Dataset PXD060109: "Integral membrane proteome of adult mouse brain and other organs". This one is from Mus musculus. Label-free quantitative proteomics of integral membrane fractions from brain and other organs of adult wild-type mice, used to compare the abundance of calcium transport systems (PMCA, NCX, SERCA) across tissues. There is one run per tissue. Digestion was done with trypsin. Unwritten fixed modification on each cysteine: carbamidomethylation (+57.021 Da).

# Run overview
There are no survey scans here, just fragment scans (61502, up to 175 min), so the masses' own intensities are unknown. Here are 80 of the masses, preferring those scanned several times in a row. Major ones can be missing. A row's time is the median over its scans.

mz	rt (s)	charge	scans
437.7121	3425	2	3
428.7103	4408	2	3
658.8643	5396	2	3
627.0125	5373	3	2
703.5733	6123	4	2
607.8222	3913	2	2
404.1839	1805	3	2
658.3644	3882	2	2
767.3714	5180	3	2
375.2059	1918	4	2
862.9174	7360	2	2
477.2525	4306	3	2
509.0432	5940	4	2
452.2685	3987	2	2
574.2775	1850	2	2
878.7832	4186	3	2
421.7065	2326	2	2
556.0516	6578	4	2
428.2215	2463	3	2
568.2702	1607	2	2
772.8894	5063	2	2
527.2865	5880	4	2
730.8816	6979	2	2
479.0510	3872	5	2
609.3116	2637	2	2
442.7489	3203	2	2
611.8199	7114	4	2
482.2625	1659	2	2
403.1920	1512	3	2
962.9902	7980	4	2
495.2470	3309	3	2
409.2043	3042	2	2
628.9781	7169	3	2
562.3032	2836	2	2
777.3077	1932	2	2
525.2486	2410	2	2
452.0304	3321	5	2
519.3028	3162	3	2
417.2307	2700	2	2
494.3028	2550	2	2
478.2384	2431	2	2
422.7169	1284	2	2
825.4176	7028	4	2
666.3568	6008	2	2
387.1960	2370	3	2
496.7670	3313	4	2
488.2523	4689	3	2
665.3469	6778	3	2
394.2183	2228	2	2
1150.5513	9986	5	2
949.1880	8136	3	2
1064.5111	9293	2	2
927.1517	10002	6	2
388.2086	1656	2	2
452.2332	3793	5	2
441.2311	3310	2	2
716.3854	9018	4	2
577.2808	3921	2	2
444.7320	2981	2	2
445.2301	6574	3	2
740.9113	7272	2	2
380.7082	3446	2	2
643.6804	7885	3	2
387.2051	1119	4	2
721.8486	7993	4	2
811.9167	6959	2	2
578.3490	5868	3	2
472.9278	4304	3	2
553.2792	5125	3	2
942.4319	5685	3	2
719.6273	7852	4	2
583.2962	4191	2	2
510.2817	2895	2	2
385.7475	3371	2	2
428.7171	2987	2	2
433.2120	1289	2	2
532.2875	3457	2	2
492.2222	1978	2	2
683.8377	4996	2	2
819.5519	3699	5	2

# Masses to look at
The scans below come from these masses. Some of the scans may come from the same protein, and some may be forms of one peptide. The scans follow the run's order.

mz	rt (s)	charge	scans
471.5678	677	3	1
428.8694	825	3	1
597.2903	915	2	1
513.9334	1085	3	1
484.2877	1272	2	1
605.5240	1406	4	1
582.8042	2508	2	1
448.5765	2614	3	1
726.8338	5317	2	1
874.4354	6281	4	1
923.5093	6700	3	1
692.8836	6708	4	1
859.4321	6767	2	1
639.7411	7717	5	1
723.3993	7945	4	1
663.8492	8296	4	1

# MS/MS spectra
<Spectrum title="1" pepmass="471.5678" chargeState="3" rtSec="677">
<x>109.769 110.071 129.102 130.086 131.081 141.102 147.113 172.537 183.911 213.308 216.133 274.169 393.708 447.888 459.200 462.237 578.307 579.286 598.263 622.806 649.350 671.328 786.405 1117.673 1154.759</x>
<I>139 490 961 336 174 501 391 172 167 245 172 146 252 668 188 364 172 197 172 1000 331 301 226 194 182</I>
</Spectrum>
Annotation: 147.113 is y_1, 578.307 is y_5, 649.350 is y_6, 786.405 is y_7, 393.708 is y_7++, 462.237 is y_8++, 579.286 is y_10++, 622.806 is y_11++, 671.328 is y_12++, 447.888 is y_12+++, 129.102 is y_1-H2O, 130.086 is y_1-NH3, 141.102 is a_2, 216.133 is int. SK, 459.200 is int. SAYH, 110.071 is imm(H)
Suggested sequence: APSAYHHASESKK (prob. 99%)

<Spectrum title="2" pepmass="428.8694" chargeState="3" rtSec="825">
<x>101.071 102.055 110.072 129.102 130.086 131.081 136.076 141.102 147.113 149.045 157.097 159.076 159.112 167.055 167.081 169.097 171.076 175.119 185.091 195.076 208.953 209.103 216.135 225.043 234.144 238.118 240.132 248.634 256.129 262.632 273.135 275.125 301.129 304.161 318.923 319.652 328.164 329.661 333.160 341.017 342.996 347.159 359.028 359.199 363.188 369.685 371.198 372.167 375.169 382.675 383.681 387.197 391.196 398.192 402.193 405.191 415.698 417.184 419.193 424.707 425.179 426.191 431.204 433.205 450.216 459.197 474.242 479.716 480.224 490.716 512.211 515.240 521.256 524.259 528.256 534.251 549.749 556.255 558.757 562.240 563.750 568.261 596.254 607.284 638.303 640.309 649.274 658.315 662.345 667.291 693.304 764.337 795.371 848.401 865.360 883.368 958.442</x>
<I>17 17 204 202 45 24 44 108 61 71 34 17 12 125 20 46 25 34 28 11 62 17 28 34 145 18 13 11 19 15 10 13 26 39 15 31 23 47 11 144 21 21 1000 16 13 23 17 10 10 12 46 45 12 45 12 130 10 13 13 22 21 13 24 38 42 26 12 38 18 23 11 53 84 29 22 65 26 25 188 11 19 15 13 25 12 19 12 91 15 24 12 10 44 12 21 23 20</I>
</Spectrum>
Relative to scan 1, the neutral mass is about 128.10 Da lighter. Shared peaks include scan 1's y_1. Shifted by that mass, divided by the ion's charge: scan 1's y_5 to 450.216 (y_4 here), y_6 to 521.256 (y_5 here), y_7 to 658.315 (y_6 here), y_7++ to 329.661 (y_6++ here), y_8++ to 398.192 (y_7++ here).
Annotation: 147.113 is y_1, 234.144 is y_2, 363.188 is y_3, 450.216 is y_4, 521.256 is y_5, 658.315 is y_6, 329.661 is y_6++, 795.371 is y_7, 398.192 is y_7++, 958.442 is y_8, 515.240 is y_9++, 558.757 is y_10++, 607.284 is y_11++, 405.191 is y_11+++, 169.097 is b_2, 256.129 is b_3, 382.675 is b_7++, 129.102 is y_1-H2O, 130.086 is y_1-NH3, 216.135 is y_2-H2O, 640.309 is y_6-H2O, 549.749 is y_10-H2O++, 238.118 is b_3-H2O, 141.102 is a_2, 372.167 is int. AYH, 419.193 is int. PSAY, 425.179 is int. HASE, 459.197 is int. SAYH, 556.255 is int. PSAYH, 102.055 is imm(E), 110.072 is imm(H), 136.076 is imm(Y)
Suggested sequence: APSAYHHASESK (prob. 99%)
Further peaks fit a co-eluting peptide: RTEHNQVGEKTEER, charge 4, m/z 428.96; its peaks: 175.119 is y_1, 304.161 is y_2, 387.197 is b_3, 433.205 is y_3, 524.259 is b_4, 534.251 is y_4, 638.303 is b_5, 662.345 is y_5

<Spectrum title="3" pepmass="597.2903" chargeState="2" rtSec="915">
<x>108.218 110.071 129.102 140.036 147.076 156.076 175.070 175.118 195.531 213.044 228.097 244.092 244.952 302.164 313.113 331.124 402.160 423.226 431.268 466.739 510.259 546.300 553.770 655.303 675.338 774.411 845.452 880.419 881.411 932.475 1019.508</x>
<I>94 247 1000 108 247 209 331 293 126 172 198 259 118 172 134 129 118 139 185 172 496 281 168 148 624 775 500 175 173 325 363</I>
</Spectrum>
Annotation: 175.118 is y_1, 431.268 is y_3, 546.300 is y_4, 675.338 is y_5, 774.411 is y_6, 845.452 is y_7, 423.226 is y_7++, 932.475 is y_8, 466.739 is y_8++, 1019.508 is y_9, 510.259 is y_9++, 553.770 is y_10++, 175.070 is b_2, 244.092 is b_3-H2O, 331.124 is b_4-H2O, 402.160 is b_5-H2O, 147.076 is a_2
Suggested sequence: SSSSAVEDQKR (prob. 99%)

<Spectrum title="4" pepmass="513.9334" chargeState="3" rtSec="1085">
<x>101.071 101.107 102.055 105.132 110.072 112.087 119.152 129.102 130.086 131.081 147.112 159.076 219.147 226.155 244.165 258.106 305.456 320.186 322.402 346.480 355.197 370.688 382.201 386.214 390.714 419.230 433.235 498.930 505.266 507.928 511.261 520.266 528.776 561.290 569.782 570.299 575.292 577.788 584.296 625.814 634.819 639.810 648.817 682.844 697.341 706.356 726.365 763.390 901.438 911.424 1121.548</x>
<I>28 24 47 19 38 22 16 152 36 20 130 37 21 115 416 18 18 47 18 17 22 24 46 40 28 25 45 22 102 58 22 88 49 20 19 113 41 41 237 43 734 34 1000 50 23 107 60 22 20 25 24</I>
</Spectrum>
Annotation: 147.112 is y_1, 244.165 is y_2, 577.788 is y_10++, 159.076 is b_2, 386.214 is b_4, 320.186 is b_6++, 433.235 is b_8++, 520.266 is b_10++, 584.296 is b_11++, 648.817 is b_12++, 697.341 is b_13++, 129.102 is y_1-H2O, 130.086 is y_1-NH3, 226.155 is y_2-H2O, 355.197 is y_3-H2O, 682.844 is y_12-NH3++, 726.365 is y_13-NH3++, 511.261 is b_10-H2O++, 575.292 is b_11-H2O++, 639.810 is b_12-H2O++, 131.081 is a_2, 507.928 is precursor-H2O+++, 258.106 is int. QE, 101.071 is imm(Q), 101.107 is imm(K), 102.055 is imm(E), 112.087 is imm(R-NH3)
Suggested sequence: ASARPRPESSQEPK (prob. 99%)

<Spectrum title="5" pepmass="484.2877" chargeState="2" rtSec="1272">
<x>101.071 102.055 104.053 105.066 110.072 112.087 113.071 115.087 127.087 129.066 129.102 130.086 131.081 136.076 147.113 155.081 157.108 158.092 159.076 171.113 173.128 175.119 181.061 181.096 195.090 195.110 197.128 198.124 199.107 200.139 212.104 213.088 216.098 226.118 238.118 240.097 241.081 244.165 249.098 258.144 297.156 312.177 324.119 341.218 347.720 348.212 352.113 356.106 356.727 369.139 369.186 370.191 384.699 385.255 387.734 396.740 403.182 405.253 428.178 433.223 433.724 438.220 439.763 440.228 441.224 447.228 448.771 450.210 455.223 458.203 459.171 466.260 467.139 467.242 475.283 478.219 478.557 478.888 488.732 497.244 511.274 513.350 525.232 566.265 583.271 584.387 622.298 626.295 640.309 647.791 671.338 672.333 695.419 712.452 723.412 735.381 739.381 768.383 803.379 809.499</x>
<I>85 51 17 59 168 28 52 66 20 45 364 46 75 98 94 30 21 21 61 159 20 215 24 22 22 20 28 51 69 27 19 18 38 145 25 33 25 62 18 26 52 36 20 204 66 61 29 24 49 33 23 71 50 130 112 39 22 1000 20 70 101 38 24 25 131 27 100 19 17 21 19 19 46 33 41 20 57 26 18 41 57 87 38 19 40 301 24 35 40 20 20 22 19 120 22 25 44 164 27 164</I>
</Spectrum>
Annotation: 175.119 is y_1, 385.255 is y_3, 513.350 is y_4, 584.387 is y_5, 712.452 is y_6, 356.727 is y_6++, 809.499 is y_7, 405.253 is y_7++, 448.771 is y_8++, 159.076 is b_2, 455.223 is b_5, 157.108 is y_1-H2O, 158.092 is y_1-NH3, 695.419 is y_6-NH3, 348.212 is y_6-NH3++, 396.740 is y_7-NH3++, 439.763 is y_8-H2O++, 238.118 is b_3-H2O, 131.081 is a_2, 475.283 is precursor-H2O++, 297.156 is int. PQA, 101.071 is imm(Q), 112.087 is imm(R-NH3)
Suggested sequence: ASPQAKPLR (prob. 99%)

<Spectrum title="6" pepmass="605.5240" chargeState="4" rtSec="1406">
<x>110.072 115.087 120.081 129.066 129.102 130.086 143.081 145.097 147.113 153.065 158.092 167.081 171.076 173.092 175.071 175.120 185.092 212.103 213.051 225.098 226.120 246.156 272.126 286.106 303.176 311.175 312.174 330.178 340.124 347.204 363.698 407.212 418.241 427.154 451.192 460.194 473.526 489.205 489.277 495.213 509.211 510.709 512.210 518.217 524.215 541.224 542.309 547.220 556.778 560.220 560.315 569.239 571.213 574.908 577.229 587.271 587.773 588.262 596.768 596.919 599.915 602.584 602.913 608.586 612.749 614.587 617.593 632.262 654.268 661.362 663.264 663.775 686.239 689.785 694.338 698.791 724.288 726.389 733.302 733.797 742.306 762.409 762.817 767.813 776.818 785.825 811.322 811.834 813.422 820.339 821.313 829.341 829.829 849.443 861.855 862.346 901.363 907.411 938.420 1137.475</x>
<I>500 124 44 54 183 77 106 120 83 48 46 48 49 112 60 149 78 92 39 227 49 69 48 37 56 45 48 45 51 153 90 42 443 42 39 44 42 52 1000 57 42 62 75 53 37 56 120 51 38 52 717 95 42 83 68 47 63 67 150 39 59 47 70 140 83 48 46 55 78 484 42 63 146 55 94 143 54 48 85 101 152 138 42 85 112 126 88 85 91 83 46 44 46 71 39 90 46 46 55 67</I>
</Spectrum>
Annotation: 175.120 is y_1, 246.156 is y_2, 347.204 is y_3, 418.241 is y_4, 489.277 is y_5, 560.315 is y_6, 661.362 is y_7, 762.409 is y_8, 849.443 is y_9, 225.098 is b_2, 340.124 is b_3, 427.154 is b_4, 571.213 is b_6, 286.106 is b_6++, 686.239 is b_7, 901.363 is b_9, 451.192 is b_9++, 577.229 is b_11++, 612.749 is b_12++, 663.264 is b_13++, 698.791 is b_14++, 742.306 is b_15++, 495.213 is b_15+++, 785.825 is b_16++, 524.215 is b_16+++, 829.341 is b_17++, 158.092 is y_1-NH3, 330.178 is y_3-NH3, 542.309 is y_6-H2O, 510.709 is b_10-H2O++, 654.268 is b_13-H2O++, 689.785 is b_14-H2O++, 733.302 is b_15-H2O++, 733.797 is b_15-NH3++, 776.818 is b_16-H2O++, 820.339 is b_17-H2O++, 115.087 is int. AA-CO, 143.081 is int. AA, 145.097 is int. AT-CO, 173.092 is int. AT, 175.071 is int. SS, 110.072 is imm(H)
Suggested sequence: HSDSGSDSKHDATASSSTTAAATAR (prob. 99%)

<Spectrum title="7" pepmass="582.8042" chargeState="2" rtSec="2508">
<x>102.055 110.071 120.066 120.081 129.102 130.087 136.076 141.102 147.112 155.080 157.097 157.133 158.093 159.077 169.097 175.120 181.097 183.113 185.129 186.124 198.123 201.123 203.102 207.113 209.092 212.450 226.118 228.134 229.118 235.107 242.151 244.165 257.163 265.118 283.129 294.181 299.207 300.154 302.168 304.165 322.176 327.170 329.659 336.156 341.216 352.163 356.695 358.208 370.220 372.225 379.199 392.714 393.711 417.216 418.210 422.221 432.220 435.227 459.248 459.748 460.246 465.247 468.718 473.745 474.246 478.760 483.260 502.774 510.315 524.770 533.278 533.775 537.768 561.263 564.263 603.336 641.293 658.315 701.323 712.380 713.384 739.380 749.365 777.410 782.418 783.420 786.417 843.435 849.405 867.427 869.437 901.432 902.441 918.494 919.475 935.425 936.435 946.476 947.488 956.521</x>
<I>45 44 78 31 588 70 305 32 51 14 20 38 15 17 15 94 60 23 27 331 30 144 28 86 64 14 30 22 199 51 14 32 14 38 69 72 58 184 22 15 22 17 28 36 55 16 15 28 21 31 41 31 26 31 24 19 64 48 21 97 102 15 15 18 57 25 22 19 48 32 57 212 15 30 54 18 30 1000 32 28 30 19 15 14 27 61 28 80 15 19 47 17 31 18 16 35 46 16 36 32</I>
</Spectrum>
Annotation: 175.120 is y_1, 304.165 is y_2, 432.220 is y_3, 561.263 is y_4, 658.315 is y_5, 329.659 is y_5++, 786.417 is y_6, 393.711 is y_6++, 843.435 is y_7, 422.221 is y_7++, 956.521 is y_8, 478.760 is y_8++, 209.092 is b_2, 322.176 is b_3, 379.199 is b_4, 158.093 is y_1-NH3, 641.293 is y_5-NH3, 181.097 is a_2, 294.181 is a_3, 299.207 is int. LGK, 483.260 is int. KPEQ, 102.055 is imm(E)
Suggested sequence: (-17.03)-QPLGKPEQER (prob. 99%)

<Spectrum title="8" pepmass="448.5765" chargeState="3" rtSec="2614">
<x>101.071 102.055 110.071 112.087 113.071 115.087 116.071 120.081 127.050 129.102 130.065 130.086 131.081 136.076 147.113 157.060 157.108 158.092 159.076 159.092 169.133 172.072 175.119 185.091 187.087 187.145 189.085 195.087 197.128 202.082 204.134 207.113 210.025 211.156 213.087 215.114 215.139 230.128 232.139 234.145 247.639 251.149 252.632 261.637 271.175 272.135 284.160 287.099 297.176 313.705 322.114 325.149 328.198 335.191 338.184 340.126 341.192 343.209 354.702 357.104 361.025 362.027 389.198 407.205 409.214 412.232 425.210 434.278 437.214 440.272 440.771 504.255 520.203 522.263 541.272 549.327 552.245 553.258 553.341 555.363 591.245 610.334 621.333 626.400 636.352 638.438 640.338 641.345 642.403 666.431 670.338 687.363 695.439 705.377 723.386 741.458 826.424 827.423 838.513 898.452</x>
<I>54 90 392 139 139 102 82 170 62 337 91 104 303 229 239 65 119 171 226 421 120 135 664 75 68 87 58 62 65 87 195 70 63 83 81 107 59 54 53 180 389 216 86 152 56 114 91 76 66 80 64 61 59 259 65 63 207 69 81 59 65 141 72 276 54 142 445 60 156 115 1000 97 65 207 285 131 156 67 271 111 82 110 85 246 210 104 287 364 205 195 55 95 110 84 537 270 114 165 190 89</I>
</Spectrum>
Annotation: 147.113 is y_1, 234.145 is y_2, 335.191 is y_3, 549.327 is y_5, 636.352 is y_6, 723.386 is y_7, 251.149 is b_2, 338.184 is b_3, 425.210 is b_4, 522.263 is b_5, 261.637 is b_5++, 621.333 is b_6, 129.102 is y_1-H2O, 130.086 is y_1-NH3, 159.092 is y_3-H2O++, 705.377 is y_7-H2O, 407.205 is b_4-H2O, 504.255 is b_5-H2O, 252.632 is b_5-H2O++, 389.198 is b_8-H2O++, 284.160 is int. SPV, 110.071 is imm(H)
Suggested sequence: LHSSPVSSTLTSK (prob. 99%)
Further peaks fit a co-eluting peptide: ASNGDAWVEAHGK, charge 3, m/z 447.88; its peaks: 159.076 is b_2, 204.134 is y_2, 341.192 is y_3, 412.232 is y_4, 541.272 is y_5, 640.338 is y_6, 826.424 is y_7

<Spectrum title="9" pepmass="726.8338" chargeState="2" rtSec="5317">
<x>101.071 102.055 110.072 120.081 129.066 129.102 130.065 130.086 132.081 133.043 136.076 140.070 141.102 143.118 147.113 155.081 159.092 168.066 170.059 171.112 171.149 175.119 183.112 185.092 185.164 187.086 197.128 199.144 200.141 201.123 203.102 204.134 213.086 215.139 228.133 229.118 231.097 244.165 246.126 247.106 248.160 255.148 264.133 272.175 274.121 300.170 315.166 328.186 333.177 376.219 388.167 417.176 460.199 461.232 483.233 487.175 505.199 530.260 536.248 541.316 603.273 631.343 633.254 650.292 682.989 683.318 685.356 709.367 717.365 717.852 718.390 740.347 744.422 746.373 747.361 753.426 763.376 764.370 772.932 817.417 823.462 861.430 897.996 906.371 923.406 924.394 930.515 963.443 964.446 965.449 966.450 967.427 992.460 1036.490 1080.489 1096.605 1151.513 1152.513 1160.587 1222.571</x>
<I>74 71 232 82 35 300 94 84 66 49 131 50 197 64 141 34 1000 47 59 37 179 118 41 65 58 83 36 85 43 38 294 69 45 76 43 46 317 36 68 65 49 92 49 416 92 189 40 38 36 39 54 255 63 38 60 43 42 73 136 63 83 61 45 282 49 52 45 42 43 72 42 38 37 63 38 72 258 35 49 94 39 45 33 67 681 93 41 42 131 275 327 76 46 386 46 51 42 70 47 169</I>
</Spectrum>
Annotation: 147.113 is y_1, 248.160 is y_2, 376.219 is y_3, 536.248 is y_4, 650.292 is y_5, 763.376 is y_6, 923.406 is y_7, 1036.490 is y_8, 1222.571 is y_9, 231.097 is b_2, 417.176 is b_3, 530.260 is b_4, 129.102 is y_1-H2O, 130.086 is y_1-NH3, 906.371 is y_7-NH3, 603.273 is y_9-NH3++, 213.086 is b_2-H2O, 203.102 is a_2, 200.141 is int. LN-CO, 228.133 is int. LN, 246.126 is int. LC-CO, 272.175 is int. WL-CO, 274.121 is int. LC, 300.170 is int. WL, 388.167 is int. CLN, 460.199 is int. WLC, 101.071 is imm(Q), 102.055 is imm(E), 133.043 is imm(C(cam)), 159.092 is imm(W)
Suggested sequence: TEWLCLNCQTK (prob. 99%)

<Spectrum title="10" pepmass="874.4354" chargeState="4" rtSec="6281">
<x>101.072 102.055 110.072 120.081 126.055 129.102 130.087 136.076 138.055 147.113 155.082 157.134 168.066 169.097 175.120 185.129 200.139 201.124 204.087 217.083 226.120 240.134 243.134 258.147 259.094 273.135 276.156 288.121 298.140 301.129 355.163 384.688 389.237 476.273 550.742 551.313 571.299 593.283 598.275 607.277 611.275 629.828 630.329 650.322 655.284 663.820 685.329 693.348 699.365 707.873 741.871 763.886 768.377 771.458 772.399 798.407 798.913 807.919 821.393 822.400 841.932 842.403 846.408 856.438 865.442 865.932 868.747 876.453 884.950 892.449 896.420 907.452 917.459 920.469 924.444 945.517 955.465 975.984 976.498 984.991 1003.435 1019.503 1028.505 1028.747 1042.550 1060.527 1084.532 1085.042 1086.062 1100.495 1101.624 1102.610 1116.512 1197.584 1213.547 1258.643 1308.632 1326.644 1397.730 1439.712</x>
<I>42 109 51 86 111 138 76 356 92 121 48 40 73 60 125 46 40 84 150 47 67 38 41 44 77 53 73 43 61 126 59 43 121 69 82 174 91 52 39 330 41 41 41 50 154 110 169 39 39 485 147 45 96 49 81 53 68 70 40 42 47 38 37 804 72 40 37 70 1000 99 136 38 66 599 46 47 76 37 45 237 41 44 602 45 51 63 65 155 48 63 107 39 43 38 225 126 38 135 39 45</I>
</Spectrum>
Annotation: 175.120 is y_1, 1101.624 is y_11, 551.313 is y_11++, 707.873 is y_14++, 772.399 is y_15++, 807.919 is y_16++, 856.438 is y_17++, 571.299 is y_17+++, 884.950 is y_18++, 920.469 is y_19++, 984.991 is y_20++, 1028.505 is y_21++, 1085.042 is y_22++, 955.465 is b_9, 1213.547 is b_11, 607.277 is b_11++, 1326.644 is b_12, 663.820 is b_12++, 1439.712 is b_13, 763.886 is b_14++, 1397.730 is y_14-NH3, 699.365 is y_14-NH3++, 798.913 is y_16-H2O++, 975.984 is y_20-H2O++, 1019.503 is y_21-H2O++, 1197.584 is y_24-NH3++, 598.275 is b_11-H2O++, 1308.632 is b_12-H2O, 155.082 is int. GP, 157.134 is int. AL-CO, 169.097 is int. PA, 185.129 is int. AL, 201.124 is int. LS, 217.083 is int. SE, 226.120 is int. AGP, 243.134 is int. EL, 259.094 is int. EE, 288.121 is int. SEA, 298.140 is int. PAE, 355.163 is int. EAGP, 101.072 is imm(Q), 102.055 is imm(E), 110.072 is imm(H), 136.076 is imm(Y)
Suggested sequence: LPHNATTGYEELLSEAGPAEPTDSSGALQGGLRR (prob. 90%)

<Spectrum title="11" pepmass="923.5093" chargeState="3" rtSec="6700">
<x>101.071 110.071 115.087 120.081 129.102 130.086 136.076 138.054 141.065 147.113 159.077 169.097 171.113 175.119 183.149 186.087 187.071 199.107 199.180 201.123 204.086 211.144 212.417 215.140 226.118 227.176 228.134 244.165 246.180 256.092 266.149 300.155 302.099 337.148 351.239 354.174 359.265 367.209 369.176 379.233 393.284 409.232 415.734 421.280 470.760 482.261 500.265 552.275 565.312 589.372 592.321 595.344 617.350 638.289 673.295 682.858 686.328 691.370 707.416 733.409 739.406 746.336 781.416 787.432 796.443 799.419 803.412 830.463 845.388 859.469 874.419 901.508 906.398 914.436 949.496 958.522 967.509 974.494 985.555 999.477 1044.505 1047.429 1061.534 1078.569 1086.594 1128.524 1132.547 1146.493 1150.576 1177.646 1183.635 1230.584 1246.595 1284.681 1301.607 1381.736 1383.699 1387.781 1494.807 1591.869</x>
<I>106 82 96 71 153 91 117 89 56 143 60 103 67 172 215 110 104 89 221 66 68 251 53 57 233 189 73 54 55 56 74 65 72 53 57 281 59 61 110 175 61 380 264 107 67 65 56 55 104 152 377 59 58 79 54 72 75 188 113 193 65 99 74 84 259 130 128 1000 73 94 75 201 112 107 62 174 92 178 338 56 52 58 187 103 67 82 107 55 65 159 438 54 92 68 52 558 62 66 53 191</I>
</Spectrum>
Annotation: 175.119 is y_1, 409.232 is y_3, 733.409 is y_7, 367.209 is y_7++, 830.463 is y_8, 415.734 is y_8++, 958.522 is y_9, 1183.635 is y_11, 592.321 is y_11++, 1284.681 is y_12, 1381.736 is y_13, 691.370 is y_13++, 1494.807 is y_14, 1591.869 is y_15, 796.443 is y_15++, 901.508 is y_17++, 985.555 is y_19++, 227.176 is b_2, 500.265 is b_5, 799.419 is b_8, 967.509 is b_10, 1177.646 is b_12, 1387.781 is b_14, 682.858 is y_13-NH3++, 739.406 is y_14-NH3++, 787.432 is y_15-H2O++, 482.261 is b_5-H2O, 595.344 is b_6-H2O, 781.416 is b_8-H2O, 949.496 is b_10-H2O, 199.180 is a_2, 159.077 is int. EG-CO, 169.097 is int. PA, 171.113 is int. LG, 183.149 is int. PL-CO, 187.071 is int. EG, 199.107 is int. PT, 201.123 is int. SL, 211.144 is int. PL, 226.118 is int. PQ, 228.134 is int. AGV, 266.149 is int. PAP, 300.155 is int. LEG, 354.174 is int. PQQ, 379.233 is int. PAPL, 421.280 is int. PLPL, 552.275 is int. PTPQQ, 589.372 is int. PAPLPL, 101.071 is imm(Q), 110.071 is imm(H)
Suggested sequence: LLEGSLGEPAPLPLPTPQQPPAGVPHR (prob. 99%)

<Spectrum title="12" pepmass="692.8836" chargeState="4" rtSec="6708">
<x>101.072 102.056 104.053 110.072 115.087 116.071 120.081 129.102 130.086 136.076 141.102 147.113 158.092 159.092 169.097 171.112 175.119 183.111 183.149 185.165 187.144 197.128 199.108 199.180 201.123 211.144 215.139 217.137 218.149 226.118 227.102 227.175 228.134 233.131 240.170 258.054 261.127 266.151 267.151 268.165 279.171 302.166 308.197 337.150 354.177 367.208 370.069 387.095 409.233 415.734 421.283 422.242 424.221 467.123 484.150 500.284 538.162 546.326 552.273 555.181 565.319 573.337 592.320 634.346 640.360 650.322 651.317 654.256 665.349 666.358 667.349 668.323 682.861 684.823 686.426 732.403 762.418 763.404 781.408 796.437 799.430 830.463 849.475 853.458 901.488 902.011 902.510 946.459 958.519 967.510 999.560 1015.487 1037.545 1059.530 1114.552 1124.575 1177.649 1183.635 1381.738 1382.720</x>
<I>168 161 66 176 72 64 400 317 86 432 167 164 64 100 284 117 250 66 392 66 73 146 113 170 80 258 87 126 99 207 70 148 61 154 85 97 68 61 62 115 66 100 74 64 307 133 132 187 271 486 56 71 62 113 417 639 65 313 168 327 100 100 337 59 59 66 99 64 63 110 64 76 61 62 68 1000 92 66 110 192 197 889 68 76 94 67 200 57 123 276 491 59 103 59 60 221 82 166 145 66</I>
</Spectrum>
Same neutral mass as scan 11, in a different charge state and at about the same time. Shared peaks include scan 11's y_7++, y_8, y_8++, y_9, y_11, y_11++, y_13 and y_15++.
Annotation: 175.119 is y_1, 409.233 is y_3, 565.319 is y_5, 367.208 is y_7++, 830.463 is y_8, 415.734 is y_8++, 958.519 is y_9, 1183.635 is y_11, 592.320 is y_11++, 1381.738 is y_13, 796.437 is y_15++, 227.175 is b_2, 799.430 is b_8, 967.510 is b_10, 1177.649 is b_12, 158.092 is y_1-NH3, 682.861 is y_13-NH3++, 781.408 is b_8-H2O, 199.180 is a_2, 226.118 is int. PAG, 228.134 is int. AGV, 266.151 is int. PAP, 308.197 is int. PLP, 354.177 is int. PQQ, 421.283 is int. PLPL, 422.242 is int. PPAGV, 424.221 is int. PTPQ, 101.072 is imm(Q), 102.056 is imm(E), 110.072 is imm(H)
Suggested sequence: LLEGSLGEPAPLPLPTPQQPPAGVPHR (prob. 90%)

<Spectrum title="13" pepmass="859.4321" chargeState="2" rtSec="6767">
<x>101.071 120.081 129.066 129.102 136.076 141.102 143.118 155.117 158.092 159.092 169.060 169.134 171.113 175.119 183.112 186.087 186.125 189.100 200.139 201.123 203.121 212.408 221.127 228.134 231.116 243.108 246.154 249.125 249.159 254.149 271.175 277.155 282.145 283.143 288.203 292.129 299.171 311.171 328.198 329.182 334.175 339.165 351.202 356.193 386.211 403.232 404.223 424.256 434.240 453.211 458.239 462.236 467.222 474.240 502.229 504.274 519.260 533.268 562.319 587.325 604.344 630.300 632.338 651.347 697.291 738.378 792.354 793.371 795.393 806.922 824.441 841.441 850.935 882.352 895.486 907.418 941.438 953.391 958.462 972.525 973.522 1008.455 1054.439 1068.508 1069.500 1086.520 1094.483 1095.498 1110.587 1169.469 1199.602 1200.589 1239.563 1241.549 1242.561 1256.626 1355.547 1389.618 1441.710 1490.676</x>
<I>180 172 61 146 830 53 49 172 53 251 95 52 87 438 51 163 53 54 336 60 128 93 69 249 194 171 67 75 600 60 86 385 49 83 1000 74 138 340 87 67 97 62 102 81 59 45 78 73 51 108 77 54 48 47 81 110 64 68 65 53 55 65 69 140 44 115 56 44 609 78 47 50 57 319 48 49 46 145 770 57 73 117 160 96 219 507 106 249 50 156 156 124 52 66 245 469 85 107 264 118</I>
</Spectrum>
Annotation: 175.119 is y_1, 288.203 is y_2, 403.232 is y_3, 504.274 is y_4, 651.347 is y_5, 738.378 is y_6, 795.393 is y_7, 958.462 is y_8, 1086.520 is y_9, 1199.602 is y_10, 1256.626 is y_11, 1441.710 is y_13, 277.155 is b_2, 334.175 is b_3, 462.236 is b_4, 519.260 is b_5, 632.338 is b_6, 158.092 is y_1-NH3, 271.175 is y_2-NH3, 941.438 is y_8-NH3, 1068.508 is y_9-H2O, 1069.500 is y_9-NH3, 502.229 is b_5-NH3, 249.159 is a_2, 434.240 is a_4, 604.344 is a_6, 143.118 is int. LG-CO, 171.113 is int. LG, 186.087 is int. GQ, 221.127 is int. FT-CO, 243.108 is int. GQG, 249.125 is int. FT, 292.129 is int. QY, 299.171 is int. LGQ, 356.193 is int. LGQG, 101.071 is imm(Q), 120.081 is imm(F), 136.076 is imm(Y)
Suggested sequence: YLGQGLQYGSFTDLR (prob. 99%)

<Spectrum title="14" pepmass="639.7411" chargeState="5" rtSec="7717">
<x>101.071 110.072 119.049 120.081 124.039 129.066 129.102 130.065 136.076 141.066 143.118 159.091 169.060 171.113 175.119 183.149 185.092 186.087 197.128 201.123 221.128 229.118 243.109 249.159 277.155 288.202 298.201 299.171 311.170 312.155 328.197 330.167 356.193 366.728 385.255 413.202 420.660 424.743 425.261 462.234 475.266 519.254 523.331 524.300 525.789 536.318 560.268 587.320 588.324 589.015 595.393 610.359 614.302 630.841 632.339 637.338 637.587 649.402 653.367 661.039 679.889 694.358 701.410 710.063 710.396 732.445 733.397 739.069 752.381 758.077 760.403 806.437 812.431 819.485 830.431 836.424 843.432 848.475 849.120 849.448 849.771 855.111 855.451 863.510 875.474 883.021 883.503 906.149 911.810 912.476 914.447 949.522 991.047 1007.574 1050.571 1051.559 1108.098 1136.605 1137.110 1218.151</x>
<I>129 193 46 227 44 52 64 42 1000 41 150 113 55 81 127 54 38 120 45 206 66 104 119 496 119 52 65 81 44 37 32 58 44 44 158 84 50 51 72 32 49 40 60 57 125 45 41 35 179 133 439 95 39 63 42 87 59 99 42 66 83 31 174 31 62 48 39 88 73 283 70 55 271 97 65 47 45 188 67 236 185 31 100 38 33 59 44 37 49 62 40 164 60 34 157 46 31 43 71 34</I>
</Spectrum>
Against scan 13, the neutral mass is about 1476.82 Da heavier. Shared peaks include that scan's b_2, b_4, b_5, b_6, y_1 and y_2.
Annotation: 175.119 is y_1, 288.202 is y_2, 385.255 is y_3, 595.393 is y_5, 298.201 is y_5++, 732.445 is y_6, 366.728 is y_6++, 819.485 is y_7, 523.331 is y_9++, 679.889 is y_12++, 883.021 is y_15++, 589.015 is y_15+++, 991.047 is y_17++, 661.039 is y_17+++, 710.063 is y_18+++, 1108.098 is y_19++, 739.069 is y_19+++, 1136.605 is y_20++, 758.077 is y_20+++, 1218.151 is y_21++, 812.431 is y_21+++, 855.111 is y_22+++, 911.810 is y_24+++, 277.155 is b_2, 462.234 is b_4, 519.254 is b_5, 632.339 is b_6, 760.403 is b_7, 249.159 is a_2, 143.118 is int. LG-CO, 171.113 is int. LG, 186.087 is int. GQ, 201.123 is int. LS, 243.109 is int. GQG, 299.171 is int. LGQ, 356.193 is int. LGQG, 101.071 is imm(Q), 110.072 is imm(H), 120.081 is imm(F), 136.076 is imm(Y), 710.396 is y_18+++ 13C, 1137.110 is y_20++ 13C
Suggested sequence: YLGQGLQYGSFTDLRHPTDLLSHPLPLR (prob. 99%)
Further peaks fit a co-eluting peptide: DLTTFLYHLR, charge 2, m/z 639.85; its peaks: 229.118 is b_2, 330.167 is b_3, 425.261 is y_3, 588.324 is y_4, 701.410 is y_5, 848.475 is y_6, 949.522 is y_7, 1050.571 is y_8

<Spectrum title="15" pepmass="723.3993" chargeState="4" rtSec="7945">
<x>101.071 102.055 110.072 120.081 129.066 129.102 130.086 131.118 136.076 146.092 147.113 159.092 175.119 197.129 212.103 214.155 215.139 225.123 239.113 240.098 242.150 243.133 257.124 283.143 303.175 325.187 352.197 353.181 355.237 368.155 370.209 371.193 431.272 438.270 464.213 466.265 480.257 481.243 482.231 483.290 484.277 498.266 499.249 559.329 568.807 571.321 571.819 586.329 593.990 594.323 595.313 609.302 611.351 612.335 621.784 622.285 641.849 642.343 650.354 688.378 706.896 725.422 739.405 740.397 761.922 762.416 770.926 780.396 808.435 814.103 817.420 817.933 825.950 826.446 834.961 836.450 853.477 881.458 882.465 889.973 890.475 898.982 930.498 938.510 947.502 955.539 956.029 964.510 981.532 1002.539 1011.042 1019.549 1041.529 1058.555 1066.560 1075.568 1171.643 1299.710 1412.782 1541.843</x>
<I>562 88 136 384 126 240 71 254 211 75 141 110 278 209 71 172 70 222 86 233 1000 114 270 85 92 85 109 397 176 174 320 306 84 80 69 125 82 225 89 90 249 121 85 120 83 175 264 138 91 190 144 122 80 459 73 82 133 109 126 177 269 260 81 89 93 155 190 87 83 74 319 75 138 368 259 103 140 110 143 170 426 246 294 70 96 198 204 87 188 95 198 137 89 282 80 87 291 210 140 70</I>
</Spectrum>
Annotation: 175.119 is y_1, 303.175 is y_2, 431.272 is y_3, 559.329 is y_4, 688.378 is y_5, 817.420 is y_6, 930.498 is y_7, 1058.555 is y_8, 1171.643 is y_9, 586.329 is y_9++, 1299.710 is y_10, 650.354 is y_10++, 1412.782 is y_11, 706.896 is y_11++, 770.926 is y_12++, 834.961 is y_13++, 898.982 is y_14++, 955.539 is y_15++, 1019.549 is y_16++, 242.150 is b_2, 355.237 is b_3, 484.277 is b_4, 612.335 is b_5, 725.422 is b_6, 853.477 is b_7, 981.532 is b_8, 1041.529 is y_8-NH3, 641.849 is y_10-NH3++, 761.922 is y_12-H2O++, 762.416 is y_12-NH3++, 825.950 is y_13-H2O++, 826.446 is y_13-NH3++, 889.973 is y_14-H2O++, 890.475 is y_14-NH3++, 1011.042 is y_16-NH3++, 225.123 is b_2-NH3, 466.265 is b_4-H2O, 594.323 is b_5-H2O, 595.313 is b_5-NH3, 836.450 is b_7-NH3, 964.510 is b_8-NH3, 214.155 is a_2, 215.139 is int. LE-CO, 243.133 is int. LE, 257.124 is int. QQ, 353.181 is int. QLE-H2O, 370.209 is int. QIQ, 371.193 is int. QLE, 483.290 is int. IQQL, 498.266 is int. QIQQ, 499.249 is int. QLEQ, 101.071 is imm(Q), 102.055 is imm(E)
Suggested sequence: LQLEQIQQLQQQLQLQLEEQKQR (prob. 99%)

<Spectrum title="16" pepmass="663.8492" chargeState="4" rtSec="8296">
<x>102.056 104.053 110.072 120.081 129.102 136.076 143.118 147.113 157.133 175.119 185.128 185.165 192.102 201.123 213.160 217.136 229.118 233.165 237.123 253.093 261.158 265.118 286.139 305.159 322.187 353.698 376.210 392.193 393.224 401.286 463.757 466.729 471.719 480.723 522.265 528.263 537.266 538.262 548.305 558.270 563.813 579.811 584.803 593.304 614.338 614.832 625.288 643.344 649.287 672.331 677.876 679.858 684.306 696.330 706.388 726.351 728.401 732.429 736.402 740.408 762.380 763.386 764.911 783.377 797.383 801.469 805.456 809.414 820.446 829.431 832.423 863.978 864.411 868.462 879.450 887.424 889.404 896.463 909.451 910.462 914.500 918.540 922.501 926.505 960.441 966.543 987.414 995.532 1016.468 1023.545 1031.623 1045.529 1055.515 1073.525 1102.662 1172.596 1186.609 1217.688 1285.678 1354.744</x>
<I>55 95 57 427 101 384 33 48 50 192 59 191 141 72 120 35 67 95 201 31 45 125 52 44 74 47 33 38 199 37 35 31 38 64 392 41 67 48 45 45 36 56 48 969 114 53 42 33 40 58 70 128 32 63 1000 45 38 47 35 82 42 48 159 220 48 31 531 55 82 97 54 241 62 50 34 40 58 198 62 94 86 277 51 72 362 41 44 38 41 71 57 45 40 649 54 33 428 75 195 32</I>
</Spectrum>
Annotation: nothing assigned
Suggested sequence: no reliable match
Seems to contain ions of: YTSALTHDAILVIAEAFR, charge 3, m/z 664.36; its peaks: 175.119 is y_1, 265.118 is b_2, 322.187 is y_2, 393.224 is y_3, 522.265 is y_4, 593.304 is y_5, 706.388 is y_6, 805.456 is y_7, 889.404 is b_8, 918.540 is y_8, 960.441 is b_9, 1031.623 is y_9, 1073.525 is b_10, 1102.662 is y_10, 1186.609 is b_11, 1217.688 is y_11, 1285.678 is b_12, 1354.744 is y_12

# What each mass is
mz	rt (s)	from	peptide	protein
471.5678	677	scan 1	APSAYHHASESKK	Bsn
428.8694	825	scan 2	APSAYHHASESK	Bsn
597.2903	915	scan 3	SSSSAVEDQKR	Bsn
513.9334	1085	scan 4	ASARPRPESSQEPK	Bsn
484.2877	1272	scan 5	ASPQAKPLR	Bsn
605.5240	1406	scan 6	HSDSGSDSKHDATASSSTTAAATAR	Bsn
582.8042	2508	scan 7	(-17.03)-QPLGKPEQER	Bsn
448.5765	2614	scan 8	LHSSPVSSTLTSK	Bsn
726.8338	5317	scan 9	TEWLCLNCQTK	Bsn
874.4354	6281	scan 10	LPHNATTGYEELLSEAGPAEPTDSSGALQGGLRR	Bsn
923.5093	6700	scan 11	LLEGSLGEPAPLPLPTPQQPPAGVPHR	Bsn
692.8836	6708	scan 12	LLEGSLGEPAPLPLPTPQQPPAGVPHR	Bsn
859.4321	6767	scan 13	YLGQGLQYGSFTDLR	Bsn
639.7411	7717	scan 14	YLGQGLQYGSFTDLRHPTDLLSHPLPLR	Bsn
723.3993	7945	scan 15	LQLEQIQQLQQQLQLQLEEQKQR	Bsn
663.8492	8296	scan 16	not assigned	-

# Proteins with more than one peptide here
- Scans 1, 2, 3, 4, 5, 6, 7, 8, 9, 10, 11, 12, 13, 14 and 15: 14 peptides of Protein bassoon (Bsn, O88737). These scans cover residues 253-262, 507-517, 519-545, 599-607, 765-775, 891-904, 907-940, 1367-1379, 2037-2064, 2458-2480, 2644-2668 and 3720-3732 of its 3942 residues.